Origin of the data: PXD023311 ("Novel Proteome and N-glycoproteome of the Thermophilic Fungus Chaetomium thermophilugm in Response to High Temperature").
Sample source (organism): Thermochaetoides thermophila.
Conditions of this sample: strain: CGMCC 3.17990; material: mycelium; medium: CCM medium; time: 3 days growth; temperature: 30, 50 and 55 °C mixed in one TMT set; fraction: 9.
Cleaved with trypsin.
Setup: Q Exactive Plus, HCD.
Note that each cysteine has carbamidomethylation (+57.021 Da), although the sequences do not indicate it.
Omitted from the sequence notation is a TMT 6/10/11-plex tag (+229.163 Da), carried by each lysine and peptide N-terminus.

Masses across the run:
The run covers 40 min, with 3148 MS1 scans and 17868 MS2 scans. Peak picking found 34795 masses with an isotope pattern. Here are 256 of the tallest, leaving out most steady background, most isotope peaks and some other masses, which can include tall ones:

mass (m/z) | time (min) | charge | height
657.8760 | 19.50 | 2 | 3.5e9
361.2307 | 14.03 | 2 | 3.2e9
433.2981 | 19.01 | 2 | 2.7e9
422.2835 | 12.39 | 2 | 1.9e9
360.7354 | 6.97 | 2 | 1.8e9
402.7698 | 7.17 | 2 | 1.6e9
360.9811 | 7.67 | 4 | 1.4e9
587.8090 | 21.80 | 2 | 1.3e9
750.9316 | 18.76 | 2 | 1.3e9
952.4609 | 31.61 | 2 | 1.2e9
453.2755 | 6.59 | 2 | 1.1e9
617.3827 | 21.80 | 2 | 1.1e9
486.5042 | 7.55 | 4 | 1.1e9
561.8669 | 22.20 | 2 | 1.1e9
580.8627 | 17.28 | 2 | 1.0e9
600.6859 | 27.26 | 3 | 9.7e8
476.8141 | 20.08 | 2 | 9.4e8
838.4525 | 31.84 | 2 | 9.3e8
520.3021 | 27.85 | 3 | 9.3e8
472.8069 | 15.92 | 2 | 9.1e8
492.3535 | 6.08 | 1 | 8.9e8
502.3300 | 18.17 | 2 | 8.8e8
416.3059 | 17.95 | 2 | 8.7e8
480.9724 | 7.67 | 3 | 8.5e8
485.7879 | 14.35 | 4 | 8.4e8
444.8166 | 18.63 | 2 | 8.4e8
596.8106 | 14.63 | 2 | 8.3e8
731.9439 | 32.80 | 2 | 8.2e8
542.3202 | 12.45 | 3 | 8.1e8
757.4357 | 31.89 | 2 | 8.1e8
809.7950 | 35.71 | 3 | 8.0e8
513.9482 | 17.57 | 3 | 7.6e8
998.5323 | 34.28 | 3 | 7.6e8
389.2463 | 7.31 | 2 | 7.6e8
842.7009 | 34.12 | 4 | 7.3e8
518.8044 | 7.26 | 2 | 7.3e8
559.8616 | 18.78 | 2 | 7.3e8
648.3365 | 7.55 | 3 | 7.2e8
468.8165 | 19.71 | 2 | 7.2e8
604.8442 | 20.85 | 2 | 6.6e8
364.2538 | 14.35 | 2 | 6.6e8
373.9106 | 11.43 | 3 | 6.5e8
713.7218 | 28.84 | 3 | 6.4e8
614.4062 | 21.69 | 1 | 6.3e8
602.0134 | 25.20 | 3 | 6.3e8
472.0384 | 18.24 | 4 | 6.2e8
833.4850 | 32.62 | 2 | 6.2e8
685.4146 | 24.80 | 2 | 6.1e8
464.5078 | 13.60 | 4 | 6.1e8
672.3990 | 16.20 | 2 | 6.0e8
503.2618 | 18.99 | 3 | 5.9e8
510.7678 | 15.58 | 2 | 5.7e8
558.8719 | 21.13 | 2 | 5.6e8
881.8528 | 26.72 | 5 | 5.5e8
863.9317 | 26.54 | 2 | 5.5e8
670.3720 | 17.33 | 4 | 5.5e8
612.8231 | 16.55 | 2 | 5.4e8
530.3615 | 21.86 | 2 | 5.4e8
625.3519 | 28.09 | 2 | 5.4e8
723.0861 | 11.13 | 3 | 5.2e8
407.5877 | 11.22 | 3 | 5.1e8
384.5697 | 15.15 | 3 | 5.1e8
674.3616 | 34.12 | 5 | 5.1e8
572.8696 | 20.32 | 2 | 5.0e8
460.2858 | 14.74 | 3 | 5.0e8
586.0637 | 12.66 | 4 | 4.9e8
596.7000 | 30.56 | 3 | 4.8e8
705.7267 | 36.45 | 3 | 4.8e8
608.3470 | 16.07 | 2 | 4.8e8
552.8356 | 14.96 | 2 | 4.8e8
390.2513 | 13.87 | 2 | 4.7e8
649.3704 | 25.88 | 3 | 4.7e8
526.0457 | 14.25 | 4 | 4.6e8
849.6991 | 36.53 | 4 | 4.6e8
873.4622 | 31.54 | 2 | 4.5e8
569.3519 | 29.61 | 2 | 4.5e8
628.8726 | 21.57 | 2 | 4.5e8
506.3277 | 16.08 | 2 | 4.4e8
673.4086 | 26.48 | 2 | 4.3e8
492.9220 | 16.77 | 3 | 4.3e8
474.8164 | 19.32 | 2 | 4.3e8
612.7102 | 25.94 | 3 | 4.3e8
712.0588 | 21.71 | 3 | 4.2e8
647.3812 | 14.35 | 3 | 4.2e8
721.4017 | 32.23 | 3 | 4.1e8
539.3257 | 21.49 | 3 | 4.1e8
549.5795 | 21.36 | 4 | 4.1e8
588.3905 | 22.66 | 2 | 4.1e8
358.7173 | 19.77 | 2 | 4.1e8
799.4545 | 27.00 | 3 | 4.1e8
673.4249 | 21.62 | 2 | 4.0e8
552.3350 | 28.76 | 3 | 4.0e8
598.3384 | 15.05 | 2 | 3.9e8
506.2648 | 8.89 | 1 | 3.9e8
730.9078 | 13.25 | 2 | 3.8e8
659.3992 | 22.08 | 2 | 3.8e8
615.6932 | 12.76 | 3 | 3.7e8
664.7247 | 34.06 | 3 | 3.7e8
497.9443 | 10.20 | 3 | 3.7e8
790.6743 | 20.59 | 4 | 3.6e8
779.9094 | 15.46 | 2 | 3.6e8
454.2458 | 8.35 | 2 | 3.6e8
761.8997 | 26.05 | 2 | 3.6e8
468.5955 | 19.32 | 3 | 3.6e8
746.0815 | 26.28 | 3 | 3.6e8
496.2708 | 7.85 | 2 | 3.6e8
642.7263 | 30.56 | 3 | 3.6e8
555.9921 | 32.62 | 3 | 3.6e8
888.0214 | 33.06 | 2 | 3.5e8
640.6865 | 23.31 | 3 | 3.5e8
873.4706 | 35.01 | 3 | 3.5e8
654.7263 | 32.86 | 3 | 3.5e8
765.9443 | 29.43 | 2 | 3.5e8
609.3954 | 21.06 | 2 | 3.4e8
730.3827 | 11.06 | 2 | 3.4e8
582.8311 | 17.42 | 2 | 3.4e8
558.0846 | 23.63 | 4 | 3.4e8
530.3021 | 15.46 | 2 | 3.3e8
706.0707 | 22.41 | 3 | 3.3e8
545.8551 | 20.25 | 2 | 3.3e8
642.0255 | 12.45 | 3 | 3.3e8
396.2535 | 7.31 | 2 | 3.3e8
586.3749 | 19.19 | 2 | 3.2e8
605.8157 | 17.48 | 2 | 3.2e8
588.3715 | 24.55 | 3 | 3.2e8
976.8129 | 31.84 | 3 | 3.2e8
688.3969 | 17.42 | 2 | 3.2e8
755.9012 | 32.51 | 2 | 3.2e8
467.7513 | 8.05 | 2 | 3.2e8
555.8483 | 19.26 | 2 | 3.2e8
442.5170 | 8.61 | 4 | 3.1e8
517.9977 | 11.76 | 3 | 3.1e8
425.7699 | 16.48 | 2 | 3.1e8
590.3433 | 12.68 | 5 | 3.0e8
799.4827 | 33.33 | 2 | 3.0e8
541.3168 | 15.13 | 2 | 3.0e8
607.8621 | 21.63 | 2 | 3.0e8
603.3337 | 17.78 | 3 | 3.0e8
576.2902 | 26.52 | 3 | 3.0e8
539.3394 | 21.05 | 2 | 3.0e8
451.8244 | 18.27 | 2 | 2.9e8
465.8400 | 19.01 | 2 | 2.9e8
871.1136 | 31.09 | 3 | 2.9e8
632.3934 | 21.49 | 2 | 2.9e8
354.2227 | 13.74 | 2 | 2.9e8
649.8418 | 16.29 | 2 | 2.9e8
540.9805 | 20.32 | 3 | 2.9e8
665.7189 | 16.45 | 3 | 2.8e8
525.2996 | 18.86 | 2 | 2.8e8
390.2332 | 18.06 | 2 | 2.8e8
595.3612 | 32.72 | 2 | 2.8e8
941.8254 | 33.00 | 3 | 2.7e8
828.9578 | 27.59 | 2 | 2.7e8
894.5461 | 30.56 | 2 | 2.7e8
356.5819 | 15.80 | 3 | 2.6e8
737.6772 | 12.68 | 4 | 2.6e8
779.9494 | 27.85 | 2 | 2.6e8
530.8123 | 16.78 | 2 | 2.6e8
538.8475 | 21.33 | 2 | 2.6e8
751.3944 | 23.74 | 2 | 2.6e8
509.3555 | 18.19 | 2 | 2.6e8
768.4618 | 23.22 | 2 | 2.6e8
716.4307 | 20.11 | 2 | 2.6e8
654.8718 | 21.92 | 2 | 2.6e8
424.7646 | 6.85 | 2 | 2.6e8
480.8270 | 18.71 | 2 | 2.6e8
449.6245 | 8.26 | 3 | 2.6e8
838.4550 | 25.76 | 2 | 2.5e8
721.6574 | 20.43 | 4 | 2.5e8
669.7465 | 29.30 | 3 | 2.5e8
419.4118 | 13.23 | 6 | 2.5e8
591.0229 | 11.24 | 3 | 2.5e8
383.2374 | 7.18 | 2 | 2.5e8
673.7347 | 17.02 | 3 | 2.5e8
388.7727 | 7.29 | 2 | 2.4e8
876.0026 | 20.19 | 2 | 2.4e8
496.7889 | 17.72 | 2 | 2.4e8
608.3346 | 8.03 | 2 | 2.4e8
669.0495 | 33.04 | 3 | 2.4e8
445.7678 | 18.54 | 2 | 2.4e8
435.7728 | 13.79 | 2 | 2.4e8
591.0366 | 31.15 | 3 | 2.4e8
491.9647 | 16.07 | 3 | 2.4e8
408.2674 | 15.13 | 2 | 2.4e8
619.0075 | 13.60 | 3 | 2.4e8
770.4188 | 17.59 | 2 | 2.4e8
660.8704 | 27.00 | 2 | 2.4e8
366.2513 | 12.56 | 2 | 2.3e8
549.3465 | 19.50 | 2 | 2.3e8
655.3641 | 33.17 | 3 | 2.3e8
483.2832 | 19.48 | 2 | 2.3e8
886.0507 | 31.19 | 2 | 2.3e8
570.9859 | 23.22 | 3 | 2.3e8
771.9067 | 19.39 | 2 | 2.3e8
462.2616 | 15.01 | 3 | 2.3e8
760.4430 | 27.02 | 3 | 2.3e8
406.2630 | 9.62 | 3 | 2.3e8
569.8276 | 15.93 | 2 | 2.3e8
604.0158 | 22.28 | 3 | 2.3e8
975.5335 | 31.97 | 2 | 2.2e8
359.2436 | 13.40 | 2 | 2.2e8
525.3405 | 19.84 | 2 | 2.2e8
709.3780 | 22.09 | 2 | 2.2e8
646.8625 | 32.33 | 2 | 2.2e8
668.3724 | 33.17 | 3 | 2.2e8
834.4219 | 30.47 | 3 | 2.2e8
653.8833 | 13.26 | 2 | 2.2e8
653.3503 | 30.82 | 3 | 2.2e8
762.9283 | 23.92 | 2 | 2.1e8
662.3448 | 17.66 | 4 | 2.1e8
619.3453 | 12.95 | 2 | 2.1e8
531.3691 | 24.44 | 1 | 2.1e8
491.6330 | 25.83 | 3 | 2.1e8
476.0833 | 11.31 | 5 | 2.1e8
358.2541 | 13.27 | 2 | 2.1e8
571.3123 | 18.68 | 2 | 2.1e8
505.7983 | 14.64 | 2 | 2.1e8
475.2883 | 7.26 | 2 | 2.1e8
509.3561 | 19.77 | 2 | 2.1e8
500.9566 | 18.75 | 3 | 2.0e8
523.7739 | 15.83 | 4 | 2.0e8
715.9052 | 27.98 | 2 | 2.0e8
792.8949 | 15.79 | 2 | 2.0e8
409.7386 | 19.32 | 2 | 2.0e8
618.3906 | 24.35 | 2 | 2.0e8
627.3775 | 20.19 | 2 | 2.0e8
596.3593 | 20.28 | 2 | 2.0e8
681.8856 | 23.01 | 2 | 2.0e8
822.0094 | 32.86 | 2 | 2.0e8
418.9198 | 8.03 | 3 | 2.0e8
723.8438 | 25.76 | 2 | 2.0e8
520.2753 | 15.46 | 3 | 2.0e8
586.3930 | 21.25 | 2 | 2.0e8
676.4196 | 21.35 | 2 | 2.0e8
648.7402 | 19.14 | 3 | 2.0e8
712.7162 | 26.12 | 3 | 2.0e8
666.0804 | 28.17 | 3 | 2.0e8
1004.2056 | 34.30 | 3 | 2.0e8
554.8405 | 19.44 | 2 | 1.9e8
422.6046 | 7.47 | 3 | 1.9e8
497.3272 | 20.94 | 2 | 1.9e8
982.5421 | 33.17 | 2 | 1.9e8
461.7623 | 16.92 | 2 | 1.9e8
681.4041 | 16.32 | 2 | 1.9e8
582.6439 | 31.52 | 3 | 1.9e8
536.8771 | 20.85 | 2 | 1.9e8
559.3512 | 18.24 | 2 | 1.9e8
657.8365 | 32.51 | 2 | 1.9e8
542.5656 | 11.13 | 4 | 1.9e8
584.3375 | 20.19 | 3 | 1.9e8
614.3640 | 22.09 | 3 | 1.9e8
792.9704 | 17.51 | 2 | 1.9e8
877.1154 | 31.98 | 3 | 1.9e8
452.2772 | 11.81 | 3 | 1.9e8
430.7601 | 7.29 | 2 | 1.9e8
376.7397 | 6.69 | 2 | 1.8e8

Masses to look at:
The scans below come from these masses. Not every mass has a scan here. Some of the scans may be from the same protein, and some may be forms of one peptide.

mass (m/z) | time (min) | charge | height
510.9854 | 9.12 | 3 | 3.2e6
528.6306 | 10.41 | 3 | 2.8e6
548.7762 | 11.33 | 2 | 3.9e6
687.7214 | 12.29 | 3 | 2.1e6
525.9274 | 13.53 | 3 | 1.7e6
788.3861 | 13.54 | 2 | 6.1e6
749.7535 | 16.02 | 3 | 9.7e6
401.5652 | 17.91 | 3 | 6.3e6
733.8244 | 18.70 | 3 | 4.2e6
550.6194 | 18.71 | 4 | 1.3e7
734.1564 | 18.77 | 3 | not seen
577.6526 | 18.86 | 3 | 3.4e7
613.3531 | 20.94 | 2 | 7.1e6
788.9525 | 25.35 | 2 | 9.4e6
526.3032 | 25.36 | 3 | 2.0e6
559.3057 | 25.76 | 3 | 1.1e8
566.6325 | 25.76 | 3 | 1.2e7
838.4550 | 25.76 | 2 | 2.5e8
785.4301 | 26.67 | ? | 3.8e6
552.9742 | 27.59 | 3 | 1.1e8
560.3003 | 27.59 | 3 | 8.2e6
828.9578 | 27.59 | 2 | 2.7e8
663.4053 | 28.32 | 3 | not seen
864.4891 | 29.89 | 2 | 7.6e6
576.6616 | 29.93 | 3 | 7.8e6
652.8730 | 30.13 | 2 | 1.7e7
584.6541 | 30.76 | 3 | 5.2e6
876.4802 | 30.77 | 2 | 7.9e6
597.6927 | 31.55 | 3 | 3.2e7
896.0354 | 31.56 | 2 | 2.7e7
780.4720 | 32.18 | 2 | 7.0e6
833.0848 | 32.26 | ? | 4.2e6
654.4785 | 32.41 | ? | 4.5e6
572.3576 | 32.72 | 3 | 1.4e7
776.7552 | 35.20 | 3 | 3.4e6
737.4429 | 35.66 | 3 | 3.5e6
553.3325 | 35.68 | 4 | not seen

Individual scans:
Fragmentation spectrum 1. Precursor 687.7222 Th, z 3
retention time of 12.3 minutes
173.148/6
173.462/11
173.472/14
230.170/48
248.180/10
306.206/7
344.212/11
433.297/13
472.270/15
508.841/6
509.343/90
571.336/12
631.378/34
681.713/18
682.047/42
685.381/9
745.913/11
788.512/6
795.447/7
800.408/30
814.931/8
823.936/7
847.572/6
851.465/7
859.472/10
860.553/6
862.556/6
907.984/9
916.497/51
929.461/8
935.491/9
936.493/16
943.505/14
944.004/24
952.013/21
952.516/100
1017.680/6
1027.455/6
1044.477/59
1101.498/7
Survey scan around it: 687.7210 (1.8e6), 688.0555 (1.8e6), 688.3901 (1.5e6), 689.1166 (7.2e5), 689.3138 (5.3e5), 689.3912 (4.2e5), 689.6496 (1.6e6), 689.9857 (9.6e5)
Match: unidentified

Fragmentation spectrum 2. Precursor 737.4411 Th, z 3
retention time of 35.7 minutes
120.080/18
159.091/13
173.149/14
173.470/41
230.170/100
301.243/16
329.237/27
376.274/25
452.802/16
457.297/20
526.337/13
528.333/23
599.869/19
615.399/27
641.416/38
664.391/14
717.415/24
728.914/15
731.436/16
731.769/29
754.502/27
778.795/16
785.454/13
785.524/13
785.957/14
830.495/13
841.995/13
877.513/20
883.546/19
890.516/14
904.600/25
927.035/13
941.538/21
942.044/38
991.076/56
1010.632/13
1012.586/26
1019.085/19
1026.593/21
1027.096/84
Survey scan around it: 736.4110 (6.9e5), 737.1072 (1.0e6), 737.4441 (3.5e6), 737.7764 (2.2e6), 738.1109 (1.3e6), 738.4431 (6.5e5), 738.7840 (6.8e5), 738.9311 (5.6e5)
Match: unidentified

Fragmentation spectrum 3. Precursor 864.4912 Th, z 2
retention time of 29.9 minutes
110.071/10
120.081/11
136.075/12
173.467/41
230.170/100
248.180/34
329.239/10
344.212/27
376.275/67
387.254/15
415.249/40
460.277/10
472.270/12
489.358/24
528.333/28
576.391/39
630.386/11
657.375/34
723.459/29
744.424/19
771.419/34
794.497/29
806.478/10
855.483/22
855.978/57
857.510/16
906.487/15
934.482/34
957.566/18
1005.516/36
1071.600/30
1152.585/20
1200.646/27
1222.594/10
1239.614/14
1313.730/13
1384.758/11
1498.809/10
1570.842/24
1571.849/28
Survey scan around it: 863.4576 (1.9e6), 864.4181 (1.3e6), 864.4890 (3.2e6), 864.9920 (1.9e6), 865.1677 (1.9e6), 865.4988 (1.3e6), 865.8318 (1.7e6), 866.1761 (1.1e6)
Match: NALENYAFSLK
ID confidence: confident
What each peak is: intact tag at 230.170, y1 at 376.275, parent-NH3 2+ at 855.978, b2 at 415.249, y3 at 576.391, b7 at 1005.516, b6 at 934.482, b5 at 771.419, b4 at 657.375, y7 at 1071.600, y4 at 723.459, y5 at 794.497, b3 at 528.333, y8 at 1200.646, b1 at 344.212, y2 at 489.358, parent-H2O 2+ at 855.483, b8 at 1152.585, y6 at 957.566, a2 at 387.254, a6 at 906.487, b9 at 1239.614, y9 at 1313.730, Y immonium at 136.075, y10 at 1384.758, F immonium at 120.081, b9-NH3 at 1222.594

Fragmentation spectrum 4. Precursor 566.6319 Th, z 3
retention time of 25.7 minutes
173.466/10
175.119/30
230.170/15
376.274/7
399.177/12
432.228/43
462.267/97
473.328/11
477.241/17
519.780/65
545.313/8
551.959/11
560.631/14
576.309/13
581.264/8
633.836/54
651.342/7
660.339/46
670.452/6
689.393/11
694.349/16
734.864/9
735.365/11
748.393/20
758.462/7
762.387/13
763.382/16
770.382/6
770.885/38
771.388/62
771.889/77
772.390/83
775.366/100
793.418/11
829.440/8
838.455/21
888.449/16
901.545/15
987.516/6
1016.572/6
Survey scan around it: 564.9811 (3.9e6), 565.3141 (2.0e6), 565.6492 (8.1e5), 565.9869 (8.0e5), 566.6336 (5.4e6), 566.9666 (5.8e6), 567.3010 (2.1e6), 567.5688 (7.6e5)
Match: no confident match

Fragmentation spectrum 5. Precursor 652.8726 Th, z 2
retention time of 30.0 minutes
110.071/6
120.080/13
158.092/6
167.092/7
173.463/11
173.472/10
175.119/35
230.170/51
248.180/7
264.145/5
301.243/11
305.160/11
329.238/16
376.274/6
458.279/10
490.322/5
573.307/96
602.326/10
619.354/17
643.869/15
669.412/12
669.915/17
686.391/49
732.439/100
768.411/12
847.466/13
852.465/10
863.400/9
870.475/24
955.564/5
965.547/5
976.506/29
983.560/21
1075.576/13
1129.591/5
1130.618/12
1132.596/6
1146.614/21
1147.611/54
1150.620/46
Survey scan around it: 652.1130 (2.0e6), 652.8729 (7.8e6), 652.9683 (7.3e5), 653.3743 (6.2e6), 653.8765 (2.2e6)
Match: VEDIPSLFR
ID confidence: confident
What each peak is: y6 at 732.439, b3 at 573.307, intact tag at 230.170, b4 at 686.391, y1 at 175.119, y8 at 976.506, b6 at 870.475, b7 at 983.560, y5 at 619.354, b1 at 329.238, parent-H2O 2+ at 643.869, y7 at 847.466, F immonium at 120.080, b8 at 1130.618, y2-NH3 at 305.160, a1 at 301.243, b2 at 458.279, b6-H2O at 852.465, y5-NH3 at 602.326, y1-NH3 at 158.092, b7-H2O at 965.547, a7 at 955.564

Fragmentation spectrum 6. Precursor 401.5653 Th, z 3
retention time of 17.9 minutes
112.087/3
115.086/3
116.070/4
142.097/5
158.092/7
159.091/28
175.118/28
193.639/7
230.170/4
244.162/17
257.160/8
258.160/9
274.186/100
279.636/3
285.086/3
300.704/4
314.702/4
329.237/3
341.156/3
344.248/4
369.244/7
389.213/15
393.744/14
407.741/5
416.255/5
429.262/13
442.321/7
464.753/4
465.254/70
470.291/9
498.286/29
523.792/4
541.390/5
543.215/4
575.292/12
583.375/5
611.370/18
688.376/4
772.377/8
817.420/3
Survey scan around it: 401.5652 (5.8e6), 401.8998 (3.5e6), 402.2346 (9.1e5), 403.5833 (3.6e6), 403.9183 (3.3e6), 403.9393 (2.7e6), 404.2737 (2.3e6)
Match: RELWDVR
ID confidence: confident
What each peak is: y2 at 274.186, b5 2+ at 465.254, b2-NH3 at 498.286, y1 at 175.118, W immonium at 159.091, b3-NH3 at 611.370, y3 at 389.213, y4 at 575.292, b2 2+ at 258.160, y2-NH3 at 257.160, y1-NH3 at 158.092, b1 2+ at 193.639, b4 2+ at 407.741, b3 2+ at 314.702, y5 at 688.376, intact tag at 230.170, y4-NH3 2+ at 279.636, R-NH3 immonium at 112.087, y6 at 817.420

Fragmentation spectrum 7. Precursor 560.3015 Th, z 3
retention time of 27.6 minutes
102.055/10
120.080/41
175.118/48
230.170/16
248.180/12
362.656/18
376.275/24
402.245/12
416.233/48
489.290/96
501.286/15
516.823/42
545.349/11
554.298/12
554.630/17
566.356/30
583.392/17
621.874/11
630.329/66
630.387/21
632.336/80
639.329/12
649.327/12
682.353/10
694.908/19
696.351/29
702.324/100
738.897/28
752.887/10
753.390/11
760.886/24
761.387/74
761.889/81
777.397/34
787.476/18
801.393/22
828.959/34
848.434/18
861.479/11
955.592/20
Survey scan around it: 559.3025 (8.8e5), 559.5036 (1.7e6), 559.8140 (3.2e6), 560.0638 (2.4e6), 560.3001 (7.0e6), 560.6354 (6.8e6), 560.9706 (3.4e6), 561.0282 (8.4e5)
Match: unassigned

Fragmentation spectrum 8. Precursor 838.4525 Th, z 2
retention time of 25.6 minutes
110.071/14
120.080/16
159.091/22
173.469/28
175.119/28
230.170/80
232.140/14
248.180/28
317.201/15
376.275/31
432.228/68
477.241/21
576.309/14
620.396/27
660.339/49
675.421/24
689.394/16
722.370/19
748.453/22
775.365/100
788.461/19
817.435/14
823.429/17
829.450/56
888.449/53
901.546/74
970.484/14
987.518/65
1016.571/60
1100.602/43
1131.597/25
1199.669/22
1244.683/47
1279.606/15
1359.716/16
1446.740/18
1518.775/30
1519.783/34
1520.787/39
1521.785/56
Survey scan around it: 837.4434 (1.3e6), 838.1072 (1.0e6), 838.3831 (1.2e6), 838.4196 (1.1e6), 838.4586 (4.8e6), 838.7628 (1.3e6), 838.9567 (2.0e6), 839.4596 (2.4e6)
Match: SDIDDIVLVGGSTR
ID confidence: confident
What each peak is: b5 at 775.365, intact tag at 230.170, y9 at 901.546, b2 at 432.228, b7 at 987.518, y10 at 1016.571, parent-H2O 2+ at 829.450, b6 at 888.449, b4 at 660.339, y12 at 1244.683, b8 at 1100.602, y1 at 175.119, y11 at 1131.597, b9 at 1199.669, y5 at 477.241, y8 at 788.461, y13 at 1359.716, y7 at 689.394, b1 at 317.201, y6 at 576.309

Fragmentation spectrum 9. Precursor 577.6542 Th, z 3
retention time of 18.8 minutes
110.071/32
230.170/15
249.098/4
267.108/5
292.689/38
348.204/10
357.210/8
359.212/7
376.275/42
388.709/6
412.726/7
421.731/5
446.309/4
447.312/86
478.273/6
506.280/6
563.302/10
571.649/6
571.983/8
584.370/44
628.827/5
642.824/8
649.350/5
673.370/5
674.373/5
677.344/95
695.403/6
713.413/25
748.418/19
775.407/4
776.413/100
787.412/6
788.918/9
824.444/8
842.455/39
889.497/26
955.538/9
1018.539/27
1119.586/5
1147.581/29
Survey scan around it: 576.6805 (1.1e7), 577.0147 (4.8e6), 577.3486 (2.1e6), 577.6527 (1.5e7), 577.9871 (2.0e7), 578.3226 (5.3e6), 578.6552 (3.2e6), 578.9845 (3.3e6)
Match: EFGNVIEEHAK
ID confidence: confident
What each peak is: b5 at 776.413, b4 at 677.344, y2 at 447.312, y3 at 584.370, y1 at 376.275, y5 at 842.455, y3 2+ at 292.689, H immonium at 110.071, b8 at 1147.581, b7 at 1018.539, b6 at 889.497, y4 at 713.413, a5 at 748.418, intact tag at 230.170, b3 at 563.302, y4-H2O 2+ at 348.204, y6 at 955.538, y5-H2O at 824.444, b9 2+ at 642.824, parent-NH3 3+ at 571.983, y4 2+ at 357.210, b1 at 359.212, y5-H2O 2+ at 412.726, b2 at 506.280, parent-H2O 3+ at 571.649, y6 2+ at 478.273, y4-H2O at 695.403, a4 at 649.350, internal EH at 267.108, y5 2+ at 421.731, a8 at 1119.586, internal EH-H2O at 249.098

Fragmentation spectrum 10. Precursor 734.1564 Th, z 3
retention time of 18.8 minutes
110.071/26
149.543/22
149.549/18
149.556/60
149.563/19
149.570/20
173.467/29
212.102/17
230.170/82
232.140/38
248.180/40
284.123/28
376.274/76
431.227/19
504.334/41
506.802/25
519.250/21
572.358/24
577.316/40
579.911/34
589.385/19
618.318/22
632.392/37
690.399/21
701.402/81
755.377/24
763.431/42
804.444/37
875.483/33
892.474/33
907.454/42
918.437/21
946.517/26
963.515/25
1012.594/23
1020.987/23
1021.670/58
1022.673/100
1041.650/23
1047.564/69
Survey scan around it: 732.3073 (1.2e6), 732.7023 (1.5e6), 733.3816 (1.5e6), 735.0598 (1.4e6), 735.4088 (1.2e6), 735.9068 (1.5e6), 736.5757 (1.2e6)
Match: KTLKPVEQVLK via the M+1 peak
ID confidence: possible
What each peak is: intact tag at 230.170, y1 at 376.274, b4 2+ at 579.911, y7 at 1041.650

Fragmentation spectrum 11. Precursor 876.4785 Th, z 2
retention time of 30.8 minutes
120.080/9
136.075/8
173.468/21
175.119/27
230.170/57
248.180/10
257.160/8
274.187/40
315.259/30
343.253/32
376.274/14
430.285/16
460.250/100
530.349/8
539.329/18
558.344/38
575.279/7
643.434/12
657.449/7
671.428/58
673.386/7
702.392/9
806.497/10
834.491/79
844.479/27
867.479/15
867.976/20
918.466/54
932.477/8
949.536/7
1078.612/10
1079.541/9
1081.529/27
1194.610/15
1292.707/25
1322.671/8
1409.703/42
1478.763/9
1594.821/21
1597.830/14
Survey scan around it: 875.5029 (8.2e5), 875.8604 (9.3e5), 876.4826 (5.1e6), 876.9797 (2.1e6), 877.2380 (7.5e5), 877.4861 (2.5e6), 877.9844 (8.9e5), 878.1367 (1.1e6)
Match: ISQLYPFVDGEVR
ID confidence: confident
What each peak is: y4 at 460.250, b5 at 834.491, b4 at 671.428, intact tag at 230.170, y8 at 918.466, y12 at 1409.703, y2 at 274.187, b3 at 558.344, b1 at 343.253, a1 at 315.259, y9 at 1081.529, y1 at 175.119, b9 at 1292.707, parent-H2O 2+ iso1 at 867.976, b2 at 430.285, y10 at 1194.610, parent-H2O 2+ at 867.479, a4 at 643.434, b7 at 1078.612, a5 at 806.497, F immonium at 120.080, b11 at 1478.763, Y immonium at 136.075, a3 at 530.349, y2-NH3 at 257.160, y11 at 1322.671, y5 at 575.279

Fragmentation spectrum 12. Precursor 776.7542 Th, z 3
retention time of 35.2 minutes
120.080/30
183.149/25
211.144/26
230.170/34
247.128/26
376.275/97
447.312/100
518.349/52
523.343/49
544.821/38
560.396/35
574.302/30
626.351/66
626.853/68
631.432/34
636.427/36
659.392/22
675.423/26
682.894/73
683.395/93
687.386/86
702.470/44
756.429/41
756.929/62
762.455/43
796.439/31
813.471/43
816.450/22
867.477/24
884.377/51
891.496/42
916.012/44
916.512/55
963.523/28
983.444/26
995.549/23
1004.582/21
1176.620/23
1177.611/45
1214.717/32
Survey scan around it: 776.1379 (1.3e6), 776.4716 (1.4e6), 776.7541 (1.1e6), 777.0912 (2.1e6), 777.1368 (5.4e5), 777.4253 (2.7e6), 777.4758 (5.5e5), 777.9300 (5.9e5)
Match: VPSPADVVSSSEGILLEPFR
ID confidence: possible
Could also be: GSGRNVGGGSGNNPLQRDK [unlikely]
More than one peptide fits the precursor and some of the fragments.
What each peak is, assuming the first: y6-H2O at 756.429, intact tag at 230.170, b6 at 796.439, F immonium at 120.080

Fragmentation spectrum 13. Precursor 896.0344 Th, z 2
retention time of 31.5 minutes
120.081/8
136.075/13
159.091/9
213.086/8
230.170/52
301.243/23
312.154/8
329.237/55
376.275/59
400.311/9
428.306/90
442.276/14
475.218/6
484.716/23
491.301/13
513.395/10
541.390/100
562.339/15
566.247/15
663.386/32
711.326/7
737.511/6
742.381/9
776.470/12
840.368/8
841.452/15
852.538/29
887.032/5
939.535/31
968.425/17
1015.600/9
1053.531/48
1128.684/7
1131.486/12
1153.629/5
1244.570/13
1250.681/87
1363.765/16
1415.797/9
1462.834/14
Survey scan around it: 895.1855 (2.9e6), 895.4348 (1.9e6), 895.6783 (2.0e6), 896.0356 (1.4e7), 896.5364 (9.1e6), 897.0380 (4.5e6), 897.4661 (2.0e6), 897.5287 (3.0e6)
Match: VVLPVDYITADK
ID confidence: confident
What each peak is: b3 at 541.390, b2 at 428.306, y9 at 1250.681, y1 at 376.275, b1 at 329.237, intact tag at 230.170, y4 at 663.386, y6 at 939.535, b6 at 852.538, a1 at 301.243, y10 at 1363.765, y3 at 562.339, y11 at 1462.834, y2 at 491.301, Y immonium at 136.075, y5 at 776.470, a3 at 513.395, a2 at 400.311, b7 at 1015.600, b11 at 1415.797, internal PVD at 312.154, b8 at 1128.684, b5 at 737.511, internal PVDY at 475.218, y8 at 1153.629, parent-H2O 2+ at 887.032

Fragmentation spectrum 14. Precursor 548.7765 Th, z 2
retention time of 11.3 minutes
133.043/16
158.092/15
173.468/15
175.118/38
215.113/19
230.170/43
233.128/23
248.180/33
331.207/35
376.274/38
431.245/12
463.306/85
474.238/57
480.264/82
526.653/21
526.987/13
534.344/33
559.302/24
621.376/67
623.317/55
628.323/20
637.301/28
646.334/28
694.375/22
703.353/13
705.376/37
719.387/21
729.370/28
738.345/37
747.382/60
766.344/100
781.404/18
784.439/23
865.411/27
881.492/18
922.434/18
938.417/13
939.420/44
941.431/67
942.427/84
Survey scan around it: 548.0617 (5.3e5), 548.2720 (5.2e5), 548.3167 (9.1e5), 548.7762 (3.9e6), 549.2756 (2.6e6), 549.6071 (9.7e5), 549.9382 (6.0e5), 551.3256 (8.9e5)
Match: EDYEVGR
ID confidence: confident
What each peak is: b4 at 766.344, b2 at 474.238, y5 at 623.317, intact tag at 230.170, y1 at 175.118, y6 at 738.345, y3 at 331.207, b3 at 637.301, b5 at 865.411, y2-NH3 at 215.113, b6 at 922.434, y1-NH3 at 158.092

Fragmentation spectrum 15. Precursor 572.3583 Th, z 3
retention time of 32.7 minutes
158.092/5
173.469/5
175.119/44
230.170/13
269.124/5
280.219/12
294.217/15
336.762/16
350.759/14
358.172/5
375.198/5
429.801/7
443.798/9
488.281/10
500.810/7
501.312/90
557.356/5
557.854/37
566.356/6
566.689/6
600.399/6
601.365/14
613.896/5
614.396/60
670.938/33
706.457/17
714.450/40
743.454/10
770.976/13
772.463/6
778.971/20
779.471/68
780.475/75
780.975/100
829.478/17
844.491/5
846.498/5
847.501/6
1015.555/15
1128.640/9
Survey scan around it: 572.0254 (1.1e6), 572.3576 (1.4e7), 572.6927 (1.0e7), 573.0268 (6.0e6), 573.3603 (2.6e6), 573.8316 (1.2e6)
Match: KIWDILLAER
ID confidence: confident
What each peak is: b4 2+ at 501.312, b6 2+ at 614.396, y1 at 175.119, y6 at 714.450, b5 2+ at 557.854, b7 2+ at 670.938, b8 2+ at 706.457, y7 at 829.478, y8 at 1015.555, b1 2+ at 294.217, b2 2+ at 350.759, y5 at 601.365, intact tag at 230.170, b9 2+ at 770.976, y4 at 488.281, y9 at 1128.640, b3 2+ at 443.798, parent-H2O 3+ iso1 at 566.689, parent-H2O 3+ at 566.356, y1-NH3 at 158.092, y3 at 375.198, y3-NH3 at 358.172

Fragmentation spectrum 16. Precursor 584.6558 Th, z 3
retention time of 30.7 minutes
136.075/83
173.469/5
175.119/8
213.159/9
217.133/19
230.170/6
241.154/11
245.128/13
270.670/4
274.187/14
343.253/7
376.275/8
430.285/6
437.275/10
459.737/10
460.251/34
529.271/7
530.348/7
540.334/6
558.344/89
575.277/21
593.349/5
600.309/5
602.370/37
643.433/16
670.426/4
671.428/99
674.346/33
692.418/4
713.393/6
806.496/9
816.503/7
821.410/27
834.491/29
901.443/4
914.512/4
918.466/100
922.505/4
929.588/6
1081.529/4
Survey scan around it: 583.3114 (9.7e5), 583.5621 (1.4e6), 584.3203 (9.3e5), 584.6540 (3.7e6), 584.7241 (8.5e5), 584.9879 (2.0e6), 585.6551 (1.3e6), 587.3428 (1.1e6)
Same neutral mass as scan 11, at another charge and at about the same time. The peaks in common include that scan's b4, b5, y1, y2, y4, y5, y8 and y9.
Match: ISQLYPFVDGEVR
ID confidence: confident
What each peak is: y8 at 918.466, b4 at 671.428, b3 at 558.344, Y immonium at 136.075, y4 at 460.251, y6 at 674.346, b5 at 834.491, y7 at 821.410, y5 at 575.277, internal PF-CO at 217.133, a4 at 643.433, y2 at 274.187, internal PF at 245.128, y8 2+ at 459.737, a5 at 806.496, y1 at 175.119, a3 at 530.348, b1 at 343.253, b2 at 430.285, intact tag at 230.170, b3-H2O at 540.334, y8-NH3 at 901.443, b6-NH3 at 914.512, y9 at 1081.529

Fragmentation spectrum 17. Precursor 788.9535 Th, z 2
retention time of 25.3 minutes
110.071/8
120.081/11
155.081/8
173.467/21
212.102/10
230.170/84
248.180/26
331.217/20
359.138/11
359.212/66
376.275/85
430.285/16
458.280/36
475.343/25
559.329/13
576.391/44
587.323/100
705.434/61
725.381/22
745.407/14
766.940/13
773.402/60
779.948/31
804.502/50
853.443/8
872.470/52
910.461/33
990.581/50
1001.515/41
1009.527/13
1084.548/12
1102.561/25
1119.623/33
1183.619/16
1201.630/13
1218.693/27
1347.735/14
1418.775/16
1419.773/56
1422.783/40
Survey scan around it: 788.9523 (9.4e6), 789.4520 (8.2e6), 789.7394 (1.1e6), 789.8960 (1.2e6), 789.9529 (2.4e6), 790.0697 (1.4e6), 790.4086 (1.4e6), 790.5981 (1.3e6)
Match: EVEWVETVK
ID confidence: confident
What each peak is: b3 at 587.323, y1 at 376.275, intact tag at 230.170, b1 at 359.212, y4 at 705.434, b4 at 773.402, b5 at 872.470, y6 at 990.581, y5 at 804.502, y3 at 576.391, b6 at 1001.515, b2 at 458.280, y7 at 1119.623, parent-H2O 2+ at 779.948, y8 at 1218.693, y2 at 475.343, b7 at 1102.561, a1 at 331.217, b8-H2O at 1183.619, a2 at 430.285, a4 at 745.407, b8 at 1201.630, a3 at 559.329, b7-H2O at 1084.548

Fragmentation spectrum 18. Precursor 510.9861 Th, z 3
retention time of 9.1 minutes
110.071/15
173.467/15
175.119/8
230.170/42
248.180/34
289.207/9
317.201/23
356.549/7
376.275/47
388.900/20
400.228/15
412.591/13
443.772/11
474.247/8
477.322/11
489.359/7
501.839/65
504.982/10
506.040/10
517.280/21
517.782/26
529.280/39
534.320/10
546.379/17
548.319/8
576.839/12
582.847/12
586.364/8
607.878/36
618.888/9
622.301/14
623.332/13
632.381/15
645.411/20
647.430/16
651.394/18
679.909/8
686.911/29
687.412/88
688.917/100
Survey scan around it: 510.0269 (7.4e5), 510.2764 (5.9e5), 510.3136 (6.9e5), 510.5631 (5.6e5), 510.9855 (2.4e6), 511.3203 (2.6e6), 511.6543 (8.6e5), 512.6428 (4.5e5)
Match: SPDKPATK
ID confidence: confident
What each peak is: y5 2+ at 501.839, y1 at 376.275, intact tag at 230.170, b3 at 529.280, y7 2+ at 607.878, b1 at 317.201, y4 at 645.411, y2 at 477.322, b4 2+ at 443.772, parent-H2O 3+ at 504.982, a1 at 289.207

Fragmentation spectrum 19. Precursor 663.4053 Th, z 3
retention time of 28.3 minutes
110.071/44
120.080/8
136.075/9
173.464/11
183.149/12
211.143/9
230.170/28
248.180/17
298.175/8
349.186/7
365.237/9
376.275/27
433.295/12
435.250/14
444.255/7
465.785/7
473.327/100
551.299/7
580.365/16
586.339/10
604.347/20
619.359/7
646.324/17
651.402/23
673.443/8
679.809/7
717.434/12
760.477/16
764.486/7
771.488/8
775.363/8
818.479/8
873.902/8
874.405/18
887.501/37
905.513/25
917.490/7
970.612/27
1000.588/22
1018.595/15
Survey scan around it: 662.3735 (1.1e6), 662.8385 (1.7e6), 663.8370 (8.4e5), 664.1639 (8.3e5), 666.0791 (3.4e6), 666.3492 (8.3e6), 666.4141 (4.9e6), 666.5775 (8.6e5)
Match: TTATLTSIPLSSLPK
ID confidence: confident
What each peak is: y2 at 473.327, b7-H2O at 887.501, intact tag at 230.170, y7 at 970.612, y1 at 376.275, b7 at 905.513, b8-H2O at 1000.588, b4 at 604.347, y5 at 760.477, b8 at 1018.595, b5 at 717.434, internal IP-CO at 183.149, b4-H2O at 586.339, internal IP at 211.143, b6 at 818.479, y4 at 673.443, internal SIP at 298.175

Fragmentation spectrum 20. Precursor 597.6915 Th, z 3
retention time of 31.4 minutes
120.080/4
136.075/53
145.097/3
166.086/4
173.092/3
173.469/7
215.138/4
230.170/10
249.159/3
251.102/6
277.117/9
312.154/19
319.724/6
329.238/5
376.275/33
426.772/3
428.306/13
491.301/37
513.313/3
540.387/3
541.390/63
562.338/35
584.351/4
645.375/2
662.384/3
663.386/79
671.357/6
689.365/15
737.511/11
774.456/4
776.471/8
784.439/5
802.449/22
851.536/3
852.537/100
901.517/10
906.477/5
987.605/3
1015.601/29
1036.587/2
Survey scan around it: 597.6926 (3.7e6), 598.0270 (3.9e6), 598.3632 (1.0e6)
Same neutral mass as scan 13, in a different charge state and at about the same time. Recurring here: scan 13's b5, b6, b7, y1, y2, y3, y4 and y5.
Match: VVLPVDYITADK
ID confidence: confident
What each peak is: b6 at 852.537, y4 at 663.386, b3 at 541.390, Y immonium at 136.075, y2 at 491.301, y3 at 562.338, y1 at 376.275, b7 at 1015.601, internal PVD at 312.154, b2 at 428.306, b5 at 737.511, intact tag at 230.170, y5 at 776.471, b1 at 329.238, internal IT at 215.138, a7 at 987.605, internal TA-CO at 145.097, internal TA at 173.092, y4-H2O at 645.375

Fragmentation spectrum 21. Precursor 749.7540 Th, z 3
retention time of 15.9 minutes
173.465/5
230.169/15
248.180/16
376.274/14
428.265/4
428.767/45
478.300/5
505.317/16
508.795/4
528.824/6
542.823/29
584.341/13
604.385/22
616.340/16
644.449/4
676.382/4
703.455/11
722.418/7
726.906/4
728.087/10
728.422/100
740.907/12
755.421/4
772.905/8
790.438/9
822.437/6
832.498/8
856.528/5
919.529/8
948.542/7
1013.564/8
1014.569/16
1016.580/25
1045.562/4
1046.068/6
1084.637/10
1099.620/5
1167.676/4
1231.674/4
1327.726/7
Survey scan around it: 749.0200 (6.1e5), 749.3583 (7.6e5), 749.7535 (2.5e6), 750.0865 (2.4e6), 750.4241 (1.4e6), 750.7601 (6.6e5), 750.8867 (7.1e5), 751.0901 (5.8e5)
Match: GKPDVEM[+15.9949]PSEVVEK
ID confidence: confident
What each peak is: parent-CH4SO 3+ at 728.422, b4 2+ at 428.767, b6 2+ at 542.823, y7 at 1016.580, y3 at 604.385, y2 at 505.317, b7 2+ at 616.340, intact tag at 230.169, y1 at 376.274, y4 at 703.455, b6 at 1084.637, b10 2+ at 772.905, y6 at 919.529, y5 at 832.498, y10-CH4SO at 1327.726, b11 2+ at 822.437, b5 2+ at 478.300, b4 at 856.528, y8-CH4SO at 1099.620, b7 at 1231.674, b2 at 644.449, y7 2+ at 508.795, b7-CH4SO at 1167.676

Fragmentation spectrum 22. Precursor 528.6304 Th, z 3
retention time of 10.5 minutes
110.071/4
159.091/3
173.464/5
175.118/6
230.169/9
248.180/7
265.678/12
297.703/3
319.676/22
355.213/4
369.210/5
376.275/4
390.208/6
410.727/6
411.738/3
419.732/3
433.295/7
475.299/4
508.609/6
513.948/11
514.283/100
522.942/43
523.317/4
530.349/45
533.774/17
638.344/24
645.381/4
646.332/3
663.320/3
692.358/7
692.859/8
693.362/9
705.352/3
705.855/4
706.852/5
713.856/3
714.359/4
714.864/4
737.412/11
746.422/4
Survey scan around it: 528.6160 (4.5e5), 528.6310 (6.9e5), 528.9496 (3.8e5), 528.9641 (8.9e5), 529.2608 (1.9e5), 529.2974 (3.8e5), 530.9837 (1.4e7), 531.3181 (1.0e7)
Match: unknown

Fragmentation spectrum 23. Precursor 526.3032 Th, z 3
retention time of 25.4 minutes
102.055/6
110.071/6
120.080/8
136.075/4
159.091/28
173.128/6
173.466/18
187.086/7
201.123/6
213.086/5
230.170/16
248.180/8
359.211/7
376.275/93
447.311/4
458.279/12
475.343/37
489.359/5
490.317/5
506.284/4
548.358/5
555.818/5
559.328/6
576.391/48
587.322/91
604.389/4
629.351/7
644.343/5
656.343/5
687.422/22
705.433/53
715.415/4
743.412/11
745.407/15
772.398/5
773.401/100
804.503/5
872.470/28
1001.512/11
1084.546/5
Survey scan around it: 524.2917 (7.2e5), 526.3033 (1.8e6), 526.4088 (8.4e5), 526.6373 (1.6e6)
The same neutral mass as scan 17, at another charge and at about the same time. Shared peaks include that scan's b4, b5, b6, y1, y2, y3, y4 and y5.
Match: EVEWVETVK
ID confidence: confident
What each peak is: b4 at 773.401, y1 at 376.275, b3 at 587.322, y4 at 705.433, y3 at 576.391, y2 at 475.343, b5 at 872.470, W immonium at 159.091, y4-H2O at 687.422, intact tag at 230.170, a4 at 745.407, b2 at 458.279, b6 at 1001.512, b1 at 359.211, E immonium at 102.055, internal TV-CO at 173.128, a3 at 559.328, internal TV at 201.123, y5 at 804.503, b7-H2O at 1084.546

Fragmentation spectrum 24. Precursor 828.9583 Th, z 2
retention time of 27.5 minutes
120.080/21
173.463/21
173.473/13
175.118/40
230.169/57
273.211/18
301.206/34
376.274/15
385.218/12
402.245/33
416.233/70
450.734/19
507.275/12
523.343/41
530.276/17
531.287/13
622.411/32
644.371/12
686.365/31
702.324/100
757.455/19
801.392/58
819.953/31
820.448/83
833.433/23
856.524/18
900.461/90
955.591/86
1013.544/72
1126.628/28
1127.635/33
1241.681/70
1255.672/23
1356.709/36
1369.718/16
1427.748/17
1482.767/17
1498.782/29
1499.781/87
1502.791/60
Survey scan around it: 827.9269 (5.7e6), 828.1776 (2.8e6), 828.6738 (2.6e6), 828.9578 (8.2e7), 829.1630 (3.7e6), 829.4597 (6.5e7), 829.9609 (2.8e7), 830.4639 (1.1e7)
Match: ADNGDVVLLENLR
ID confidence: confident
What each peak is: b5 at 702.324, b7 at 900.461, y8 at 955.591, parent-NH3 2+ at 820.448, b8 at 1013.544, b2 at 416.233, y11 at 1241.681, b6 at 801.392, intact tag at 230.169, y1 at 175.118, y12 at 1356.709, b1 at 301.206, y3 at 402.245, y10 at 1127.635, parent-H2O 2+ at 819.953, b9 at 1126.628, b10 at 1255.672, y6 at 757.455, y7 at 856.524, a1 at 273.211, b3 at 530.276, b11 at 1369.718, y4 at 531.287, y5 at 644.371, y3-NH3 at 385.218

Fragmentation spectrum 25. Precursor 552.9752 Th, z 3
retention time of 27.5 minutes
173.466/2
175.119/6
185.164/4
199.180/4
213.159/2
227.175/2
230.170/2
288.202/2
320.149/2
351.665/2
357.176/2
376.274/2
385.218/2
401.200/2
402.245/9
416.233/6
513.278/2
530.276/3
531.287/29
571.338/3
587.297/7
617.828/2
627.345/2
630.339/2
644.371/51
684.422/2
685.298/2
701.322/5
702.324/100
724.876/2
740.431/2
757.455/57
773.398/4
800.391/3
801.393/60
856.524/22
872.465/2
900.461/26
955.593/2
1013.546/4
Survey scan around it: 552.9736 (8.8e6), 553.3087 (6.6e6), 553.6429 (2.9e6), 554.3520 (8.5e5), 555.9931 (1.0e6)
Same neutral mass as scan 24, at another charge and at about the same time. Shared peaks include that scan's b8, y1, y3, y4, y5, y6, y7 and y8.
Match: ADNGDVVLLENLR
ID confidence: confident
What each peak is: b5 at 702.324, b6 at 801.393, y6 at 757.455, y5 at 644.371, y4 at 531.287, b7 at 900.461, y7 at 856.524, y3 at 402.245, b4 at 587.297, y1 at 175.119, b2 at 416.233, b8 at 1013.546, internal LL-CO at 199.180, a6 at 773.398, internal VL-CO at 185.164, b3 at 530.276, y3-NH3 at 385.218, a7 at 872.465, y8 at 955.593, b5-NH3 at 685.298, internal VL at 213.159, y4-H2O at 513.278, internal LEN at 357.176, y2 at 288.202, y6-NH3 at 740.431, intact tag at 230.170, y5-NH3 at 627.345, internal LL at 227.175

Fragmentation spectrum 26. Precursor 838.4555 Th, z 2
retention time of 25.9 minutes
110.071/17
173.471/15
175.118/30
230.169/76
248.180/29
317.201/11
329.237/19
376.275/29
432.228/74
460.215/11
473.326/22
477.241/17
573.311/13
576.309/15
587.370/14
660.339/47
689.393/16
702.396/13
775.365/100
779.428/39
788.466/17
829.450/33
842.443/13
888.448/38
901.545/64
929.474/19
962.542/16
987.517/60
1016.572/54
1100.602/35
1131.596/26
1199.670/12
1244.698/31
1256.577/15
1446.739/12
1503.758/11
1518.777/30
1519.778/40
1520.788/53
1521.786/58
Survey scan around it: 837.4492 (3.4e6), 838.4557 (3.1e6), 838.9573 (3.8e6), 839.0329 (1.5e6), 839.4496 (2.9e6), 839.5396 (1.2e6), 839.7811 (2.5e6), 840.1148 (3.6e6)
The same precursor as scan 8 and at about the same time. The peaks in common include that scan's y1, y5, y6, y7, y8, y9, y10 and y11.
Match: SDIDDIVLVGGSTR
ID confidence: confident
What each peak is: b5 at 775.365, intact tag at 230.169, b2 at 432.228, y9 at 901.545, b7 at 987.517, y10 at 1016.572, b4 at 660.339, b6 at 888.448, b8 at 1100.602, parent-H2O 2+ at 829.450, y1 at 175.118, y11 at 1131.596, y5 at 477.241, y8 at 788.466, y7 at 689.393, y6 at 576.309, b9 at 1199.670, y5-NH3 at 460.215, b1 at 317.201

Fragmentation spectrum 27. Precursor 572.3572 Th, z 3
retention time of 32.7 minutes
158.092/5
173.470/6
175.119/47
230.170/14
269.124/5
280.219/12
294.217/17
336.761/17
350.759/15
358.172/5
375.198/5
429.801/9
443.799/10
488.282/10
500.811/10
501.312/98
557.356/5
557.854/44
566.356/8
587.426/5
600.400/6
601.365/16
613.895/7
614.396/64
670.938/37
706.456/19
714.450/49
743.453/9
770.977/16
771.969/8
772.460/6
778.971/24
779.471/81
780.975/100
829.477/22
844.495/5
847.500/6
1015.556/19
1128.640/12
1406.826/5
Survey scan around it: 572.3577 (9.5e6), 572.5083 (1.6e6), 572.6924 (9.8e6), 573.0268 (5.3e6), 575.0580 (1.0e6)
Same precursor as scan 15 and at about the same time. The peaks in common include that scan's y1, y3, y4, y5, y6, y7, y8 and y9.
Match: KIWDILLAER
ID confidence: confident
What each peak is: b4 2+ at 501.312, b6 2+ at 614.396, y6 at 714.450, y1 at 175.119, b5 2+ at 557.854, b7 2+ at 670.938, y7 at 829.477, y8 at 1015.556, b8 2+ at 706.456, b1 2+ at 294.217, b9 2+ at 770.977, y5 at 601.365, b2 2+ at 350.759, intact tag at 230.170, y9 at 1128.640, y4 at 488.282, b3 2+ at 443.799, parent-H2O 3+ at 566.356, y1-NH3 at 158.092, y3 at 375.198, y3-NH3 at 358.172, b1 at 587.426

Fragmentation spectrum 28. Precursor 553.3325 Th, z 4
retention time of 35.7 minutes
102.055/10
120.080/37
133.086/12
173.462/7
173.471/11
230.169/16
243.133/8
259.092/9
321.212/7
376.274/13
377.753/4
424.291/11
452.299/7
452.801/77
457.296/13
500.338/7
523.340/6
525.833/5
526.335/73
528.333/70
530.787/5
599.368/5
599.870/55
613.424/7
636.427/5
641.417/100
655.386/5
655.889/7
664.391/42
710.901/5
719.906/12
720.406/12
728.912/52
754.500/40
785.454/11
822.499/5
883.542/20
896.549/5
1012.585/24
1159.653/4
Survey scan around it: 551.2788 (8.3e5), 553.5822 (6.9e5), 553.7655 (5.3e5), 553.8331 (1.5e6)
Match: no reliable match

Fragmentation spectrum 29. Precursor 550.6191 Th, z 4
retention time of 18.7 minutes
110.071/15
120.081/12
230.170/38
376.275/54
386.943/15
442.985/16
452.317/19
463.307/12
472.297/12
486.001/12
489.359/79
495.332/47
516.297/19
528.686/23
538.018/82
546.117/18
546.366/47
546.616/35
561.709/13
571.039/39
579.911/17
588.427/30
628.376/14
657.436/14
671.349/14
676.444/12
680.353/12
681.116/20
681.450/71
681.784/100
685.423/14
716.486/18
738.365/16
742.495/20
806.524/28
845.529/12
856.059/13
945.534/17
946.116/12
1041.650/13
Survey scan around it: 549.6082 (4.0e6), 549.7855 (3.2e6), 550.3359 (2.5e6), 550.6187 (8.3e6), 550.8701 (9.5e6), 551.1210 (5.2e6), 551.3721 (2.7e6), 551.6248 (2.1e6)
Match: KTLKPVEQVLK
ID confidence: confident
What each peak is: b8 3+ at 538.018, y2 at 489.359, y1 at 376.275, b7 3+ at 495.332, parent-NH3 4+ at 546.366, b9 3+ at 571.039, intact tag at 230.170, parent-NH3 4+ iso1 at 546.616, y3 at 588.427, b8 2+ at 806.524, b7 2+ at 742.495, b6 3+ at 452.317, y4 at 716.486, parent-H2O 4+ at 546.117, b4 2+ at 579.911, b4 3+ at 386.943, b9 2+ at 856.059, y7 at 1041.650, y5 at 845.529

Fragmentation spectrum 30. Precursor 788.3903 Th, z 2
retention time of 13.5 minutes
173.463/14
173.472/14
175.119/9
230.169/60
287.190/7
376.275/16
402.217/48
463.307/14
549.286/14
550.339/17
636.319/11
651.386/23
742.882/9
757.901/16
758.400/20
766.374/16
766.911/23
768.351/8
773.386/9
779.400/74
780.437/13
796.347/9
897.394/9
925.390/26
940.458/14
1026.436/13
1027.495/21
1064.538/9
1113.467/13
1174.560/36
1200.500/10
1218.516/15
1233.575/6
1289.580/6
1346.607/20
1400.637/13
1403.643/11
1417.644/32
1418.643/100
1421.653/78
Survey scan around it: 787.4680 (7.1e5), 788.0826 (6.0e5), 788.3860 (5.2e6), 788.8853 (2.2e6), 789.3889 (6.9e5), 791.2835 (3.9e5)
Match: GDFSCETSSK
ID confidence: confident
What each peak is: intact tag at 230.169, b2 at 402.217, y8 at 1174.560, b6 at 925.390, y4 at 651.386, y7 at 1027.495, y3 at 550.339, y1 at 376.275, y2 at 463.307, y6 at 940.458, b3 at 549.286, b8 at 1113.467, b7 at 1026.436, b4 at 636.319, b9 at 1200.500, a6 at 897.394, b5 at 796.347, a5 at 768.351, b1 at 287.190, y9 at 1289.580

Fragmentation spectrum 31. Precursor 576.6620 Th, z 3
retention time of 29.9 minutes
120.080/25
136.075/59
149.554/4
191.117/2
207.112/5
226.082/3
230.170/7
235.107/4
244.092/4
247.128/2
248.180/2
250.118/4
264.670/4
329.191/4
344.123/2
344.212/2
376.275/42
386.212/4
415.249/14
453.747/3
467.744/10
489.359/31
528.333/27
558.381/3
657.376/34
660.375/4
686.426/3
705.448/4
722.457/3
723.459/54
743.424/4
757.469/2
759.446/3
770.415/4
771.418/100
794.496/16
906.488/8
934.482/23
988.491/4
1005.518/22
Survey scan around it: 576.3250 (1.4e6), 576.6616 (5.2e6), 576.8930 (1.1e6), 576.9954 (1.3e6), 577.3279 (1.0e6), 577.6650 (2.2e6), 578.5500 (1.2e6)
Same neutral mass as scan 3, in a different charge state and at about the same time. Shared peaks include scan 3's b4, b5, b6, b7, y1, y2, y4 and y5.
Match: NALENYAFSLK
ID confidence: confident
What each peak is: b5 at 771.418, Y immonium at 136.075, y4 at 723.459, y1 at 376.275, b4 at 657.376, y2 at 489.359, b3 at 528.333, F immonium at 120.080, b6 at 934.482, b7 at 1005.518, y5 at 794.496, b2 at 415.249, a6 at 906.488, intact tag at 230.170, internal YA-CO at 207.112, a5 at 743.424, internal YA at 235.107, internal EN at 244.092, b7-NH3 at 988.491, y4-H2O at 705.448, y3-H2O at 558.381, internal EN-H2O at 226.082, b1 at 344.212

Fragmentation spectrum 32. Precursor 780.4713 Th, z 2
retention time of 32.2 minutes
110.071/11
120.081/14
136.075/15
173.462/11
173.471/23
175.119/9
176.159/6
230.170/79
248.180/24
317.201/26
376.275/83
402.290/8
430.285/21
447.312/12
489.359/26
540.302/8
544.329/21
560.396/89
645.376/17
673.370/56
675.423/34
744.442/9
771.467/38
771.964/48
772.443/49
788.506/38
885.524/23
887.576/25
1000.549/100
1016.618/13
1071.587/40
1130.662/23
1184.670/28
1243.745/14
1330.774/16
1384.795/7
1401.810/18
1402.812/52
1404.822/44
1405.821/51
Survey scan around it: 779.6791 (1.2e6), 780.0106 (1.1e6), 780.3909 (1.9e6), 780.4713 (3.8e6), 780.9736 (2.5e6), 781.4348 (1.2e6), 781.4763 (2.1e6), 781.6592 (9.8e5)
Match: SLNEVLDAIK
ID confidence: confident
What each peak is: b7 at 1000.549, y3 at 560.396, y1 at 376.275, intact tag at 230.170, b4 at 673.370, b5 at 772.443, parent-NH3 2+ at 771.964, b8 at 1071.587, parent-H2O 2+ at 771.467, y5 at 788.506, y4 at 675.423, b9 at 1184.670, y2 at 489.359, b1 at 317.201, y6 at 887.576, b6 at 885.524, y8 at 1130.662, b2 at 430.285, b3 at 544.329, a4 at 645.376, y9 at 1243.745, y7 at 1016.618, a5 at 744.442, a2 at 402.290

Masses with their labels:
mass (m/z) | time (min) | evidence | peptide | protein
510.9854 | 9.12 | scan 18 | SPDKPATK | ABC transporter domain-containing protein (G0S8U8)
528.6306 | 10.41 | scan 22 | no label | -
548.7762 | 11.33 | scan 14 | EDYEVGR | Phosphoribosylaminoimidazole-succinocarboxamide synthase (G0SEP7)
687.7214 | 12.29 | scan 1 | no label | -
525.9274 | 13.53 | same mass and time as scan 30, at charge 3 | GDFSCETSSK | glycerol-3-phosphate dehydrogenase (G0RZ04)
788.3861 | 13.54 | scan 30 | GDFSCETSSK | glycerol-3-phosphate dehydrogenase (G0RZ04)
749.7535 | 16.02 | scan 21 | GKPDVEM[+15.9949]PSEVVEK | Phosphoribosylaminoimidazole-succinocarboxamide synthase (G0SEP7)
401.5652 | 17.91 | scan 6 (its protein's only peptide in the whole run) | RELWDVR | protein-histidine N-methyltransferase (G0SF63) (rests on one peptide)
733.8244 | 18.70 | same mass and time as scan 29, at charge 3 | KTLKPVEQVLK | Endoplasmic reticulum chaperone BiP (G0S916)
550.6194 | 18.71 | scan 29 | KTLKPVEQVLK | Endoplasmic reticulum chaperone BiP (G0S916)
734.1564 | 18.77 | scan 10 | KTLKPVEQVLK via the M+1 peak (only a guess) | Endoplasmic reticulum chaperone BiP (G0S916), if the peptide is right
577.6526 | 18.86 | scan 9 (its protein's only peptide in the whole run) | EFGNVIEEHAK | Methionine aminopeptidase (G0S2M9) (rests on one peptide)
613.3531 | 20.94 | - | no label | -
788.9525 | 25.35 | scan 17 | EVEWVETVK | glycerol-3-phosphate dehydrogenase (G0RZ04)
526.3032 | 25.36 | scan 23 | EVEWVETVK | glycerol-3-phosphate dehydrogenase (G0RZ04)
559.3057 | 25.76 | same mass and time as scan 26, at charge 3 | SDIDDIVLVGGSTR | Endoplasmic reticulum chaperone BiP (G0S916)
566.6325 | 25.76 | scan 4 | no label | -
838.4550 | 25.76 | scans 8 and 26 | SDIDDIVLVGGSTR | Endoplasmic reticulum chaperone BiP (G0S916)
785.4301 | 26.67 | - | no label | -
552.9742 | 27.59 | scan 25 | ADNGDVVLLENLR | Phosphoglycerate kinase (G0S7X8)
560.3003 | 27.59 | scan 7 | no label | -
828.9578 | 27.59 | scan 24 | ADNGDVVLLENLR | Phosphoglycerate kinase (G0S7X8)
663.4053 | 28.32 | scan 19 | TTATLTSIPLSSLPK | Phosphoribosylaminoimidazole-succinocarboxamide synthase (G0SEP7)
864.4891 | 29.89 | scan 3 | NALENYAFSLK | Endoplasmic reticulum chaperone BiP (G0S916)
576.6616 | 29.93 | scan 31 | NALENYAFSLK | Endoplasmic reticulum chaperone BiP (G0S916)
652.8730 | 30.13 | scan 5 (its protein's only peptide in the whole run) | VEDIPSLFR | Glycerol-3-phosphate dehydrogenase [NAD(+)] (G0SC59) (rests on one peptide)
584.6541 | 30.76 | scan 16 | ISQLYPFVDGEVR | glycerol-3-phosphate dehydrogenase (G0RZ04)
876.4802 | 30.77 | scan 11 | ISQLYPFVDGEVR | glycerol-3-phosphate dehydrogenase (G0RZ04)
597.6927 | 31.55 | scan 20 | VVLPVDYITADK | Phosphoglycerate kinase (G0S7X8)
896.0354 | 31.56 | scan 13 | VVLPVDYITADK | Phosphoglycerate kinase (G0S7X8)
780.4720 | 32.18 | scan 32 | SLNEVLDAIK | U3 small nucleolar RNA-associated protein 13 C-terminal domain-containing protein (G0SG95)
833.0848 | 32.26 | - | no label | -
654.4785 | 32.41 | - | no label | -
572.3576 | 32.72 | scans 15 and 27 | KIWDILLAER | ABC transporter domain-containing protein (G0S8U8)
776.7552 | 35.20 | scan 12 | VPSPADVVSSSEGILLEPFR (uncertain) | U3 small nucleolar RNA-associated protein 13 C-terminal domain-containing protein (G0SG95), if the peptide is right
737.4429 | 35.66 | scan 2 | no label | -
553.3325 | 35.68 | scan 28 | no label | -

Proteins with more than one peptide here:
- Scans 3, 8, 26, 29 and 31: 3 peptides of Endoplasmic reticulum chaperone BiP (CTHT_0044200, G0S916, Chaetomium thermophilum). These scans cover residues 347-357, 364-377 and 573-583 of its 664 residues. Scan 10 may belong here too.
- Scans 11, 16, 17, 23 and 30: 3 peptides of glycerol-3-phosphate dehydrogenase (CTHT_0001210, G0RZ04, Chaetomium thermophilum). These scans cover residues 114-123, 562-574 and 626-634 of its 683 residues.
- Scans 13, 20, 24 and 25: 2 peptides of Phosphoglycerate kinase (CTHT_0037370, G0S7X8, Chaetomium thermophilum). These scans cover residues 111-123 and 280-291 of its 418 residues.
- Scans 14, 19 and 21: 3 peptides of Phosphoribosylaminoimidazole-succinocarboxamide synthase (CTHT_0064510, G0SEP7, Chaetomium thermophilum). These scans cover residues 2-16, 236-242 and 263-276 of its 302 residues.
- Scans 15, 18 and 27: 2 peptides of ABC transporter domain-containing protein (CTHT_0043490, G0S8U8, Chaetomium thermophilum). These scans cover residues 573-580 and 640-649 of its 1631 residues.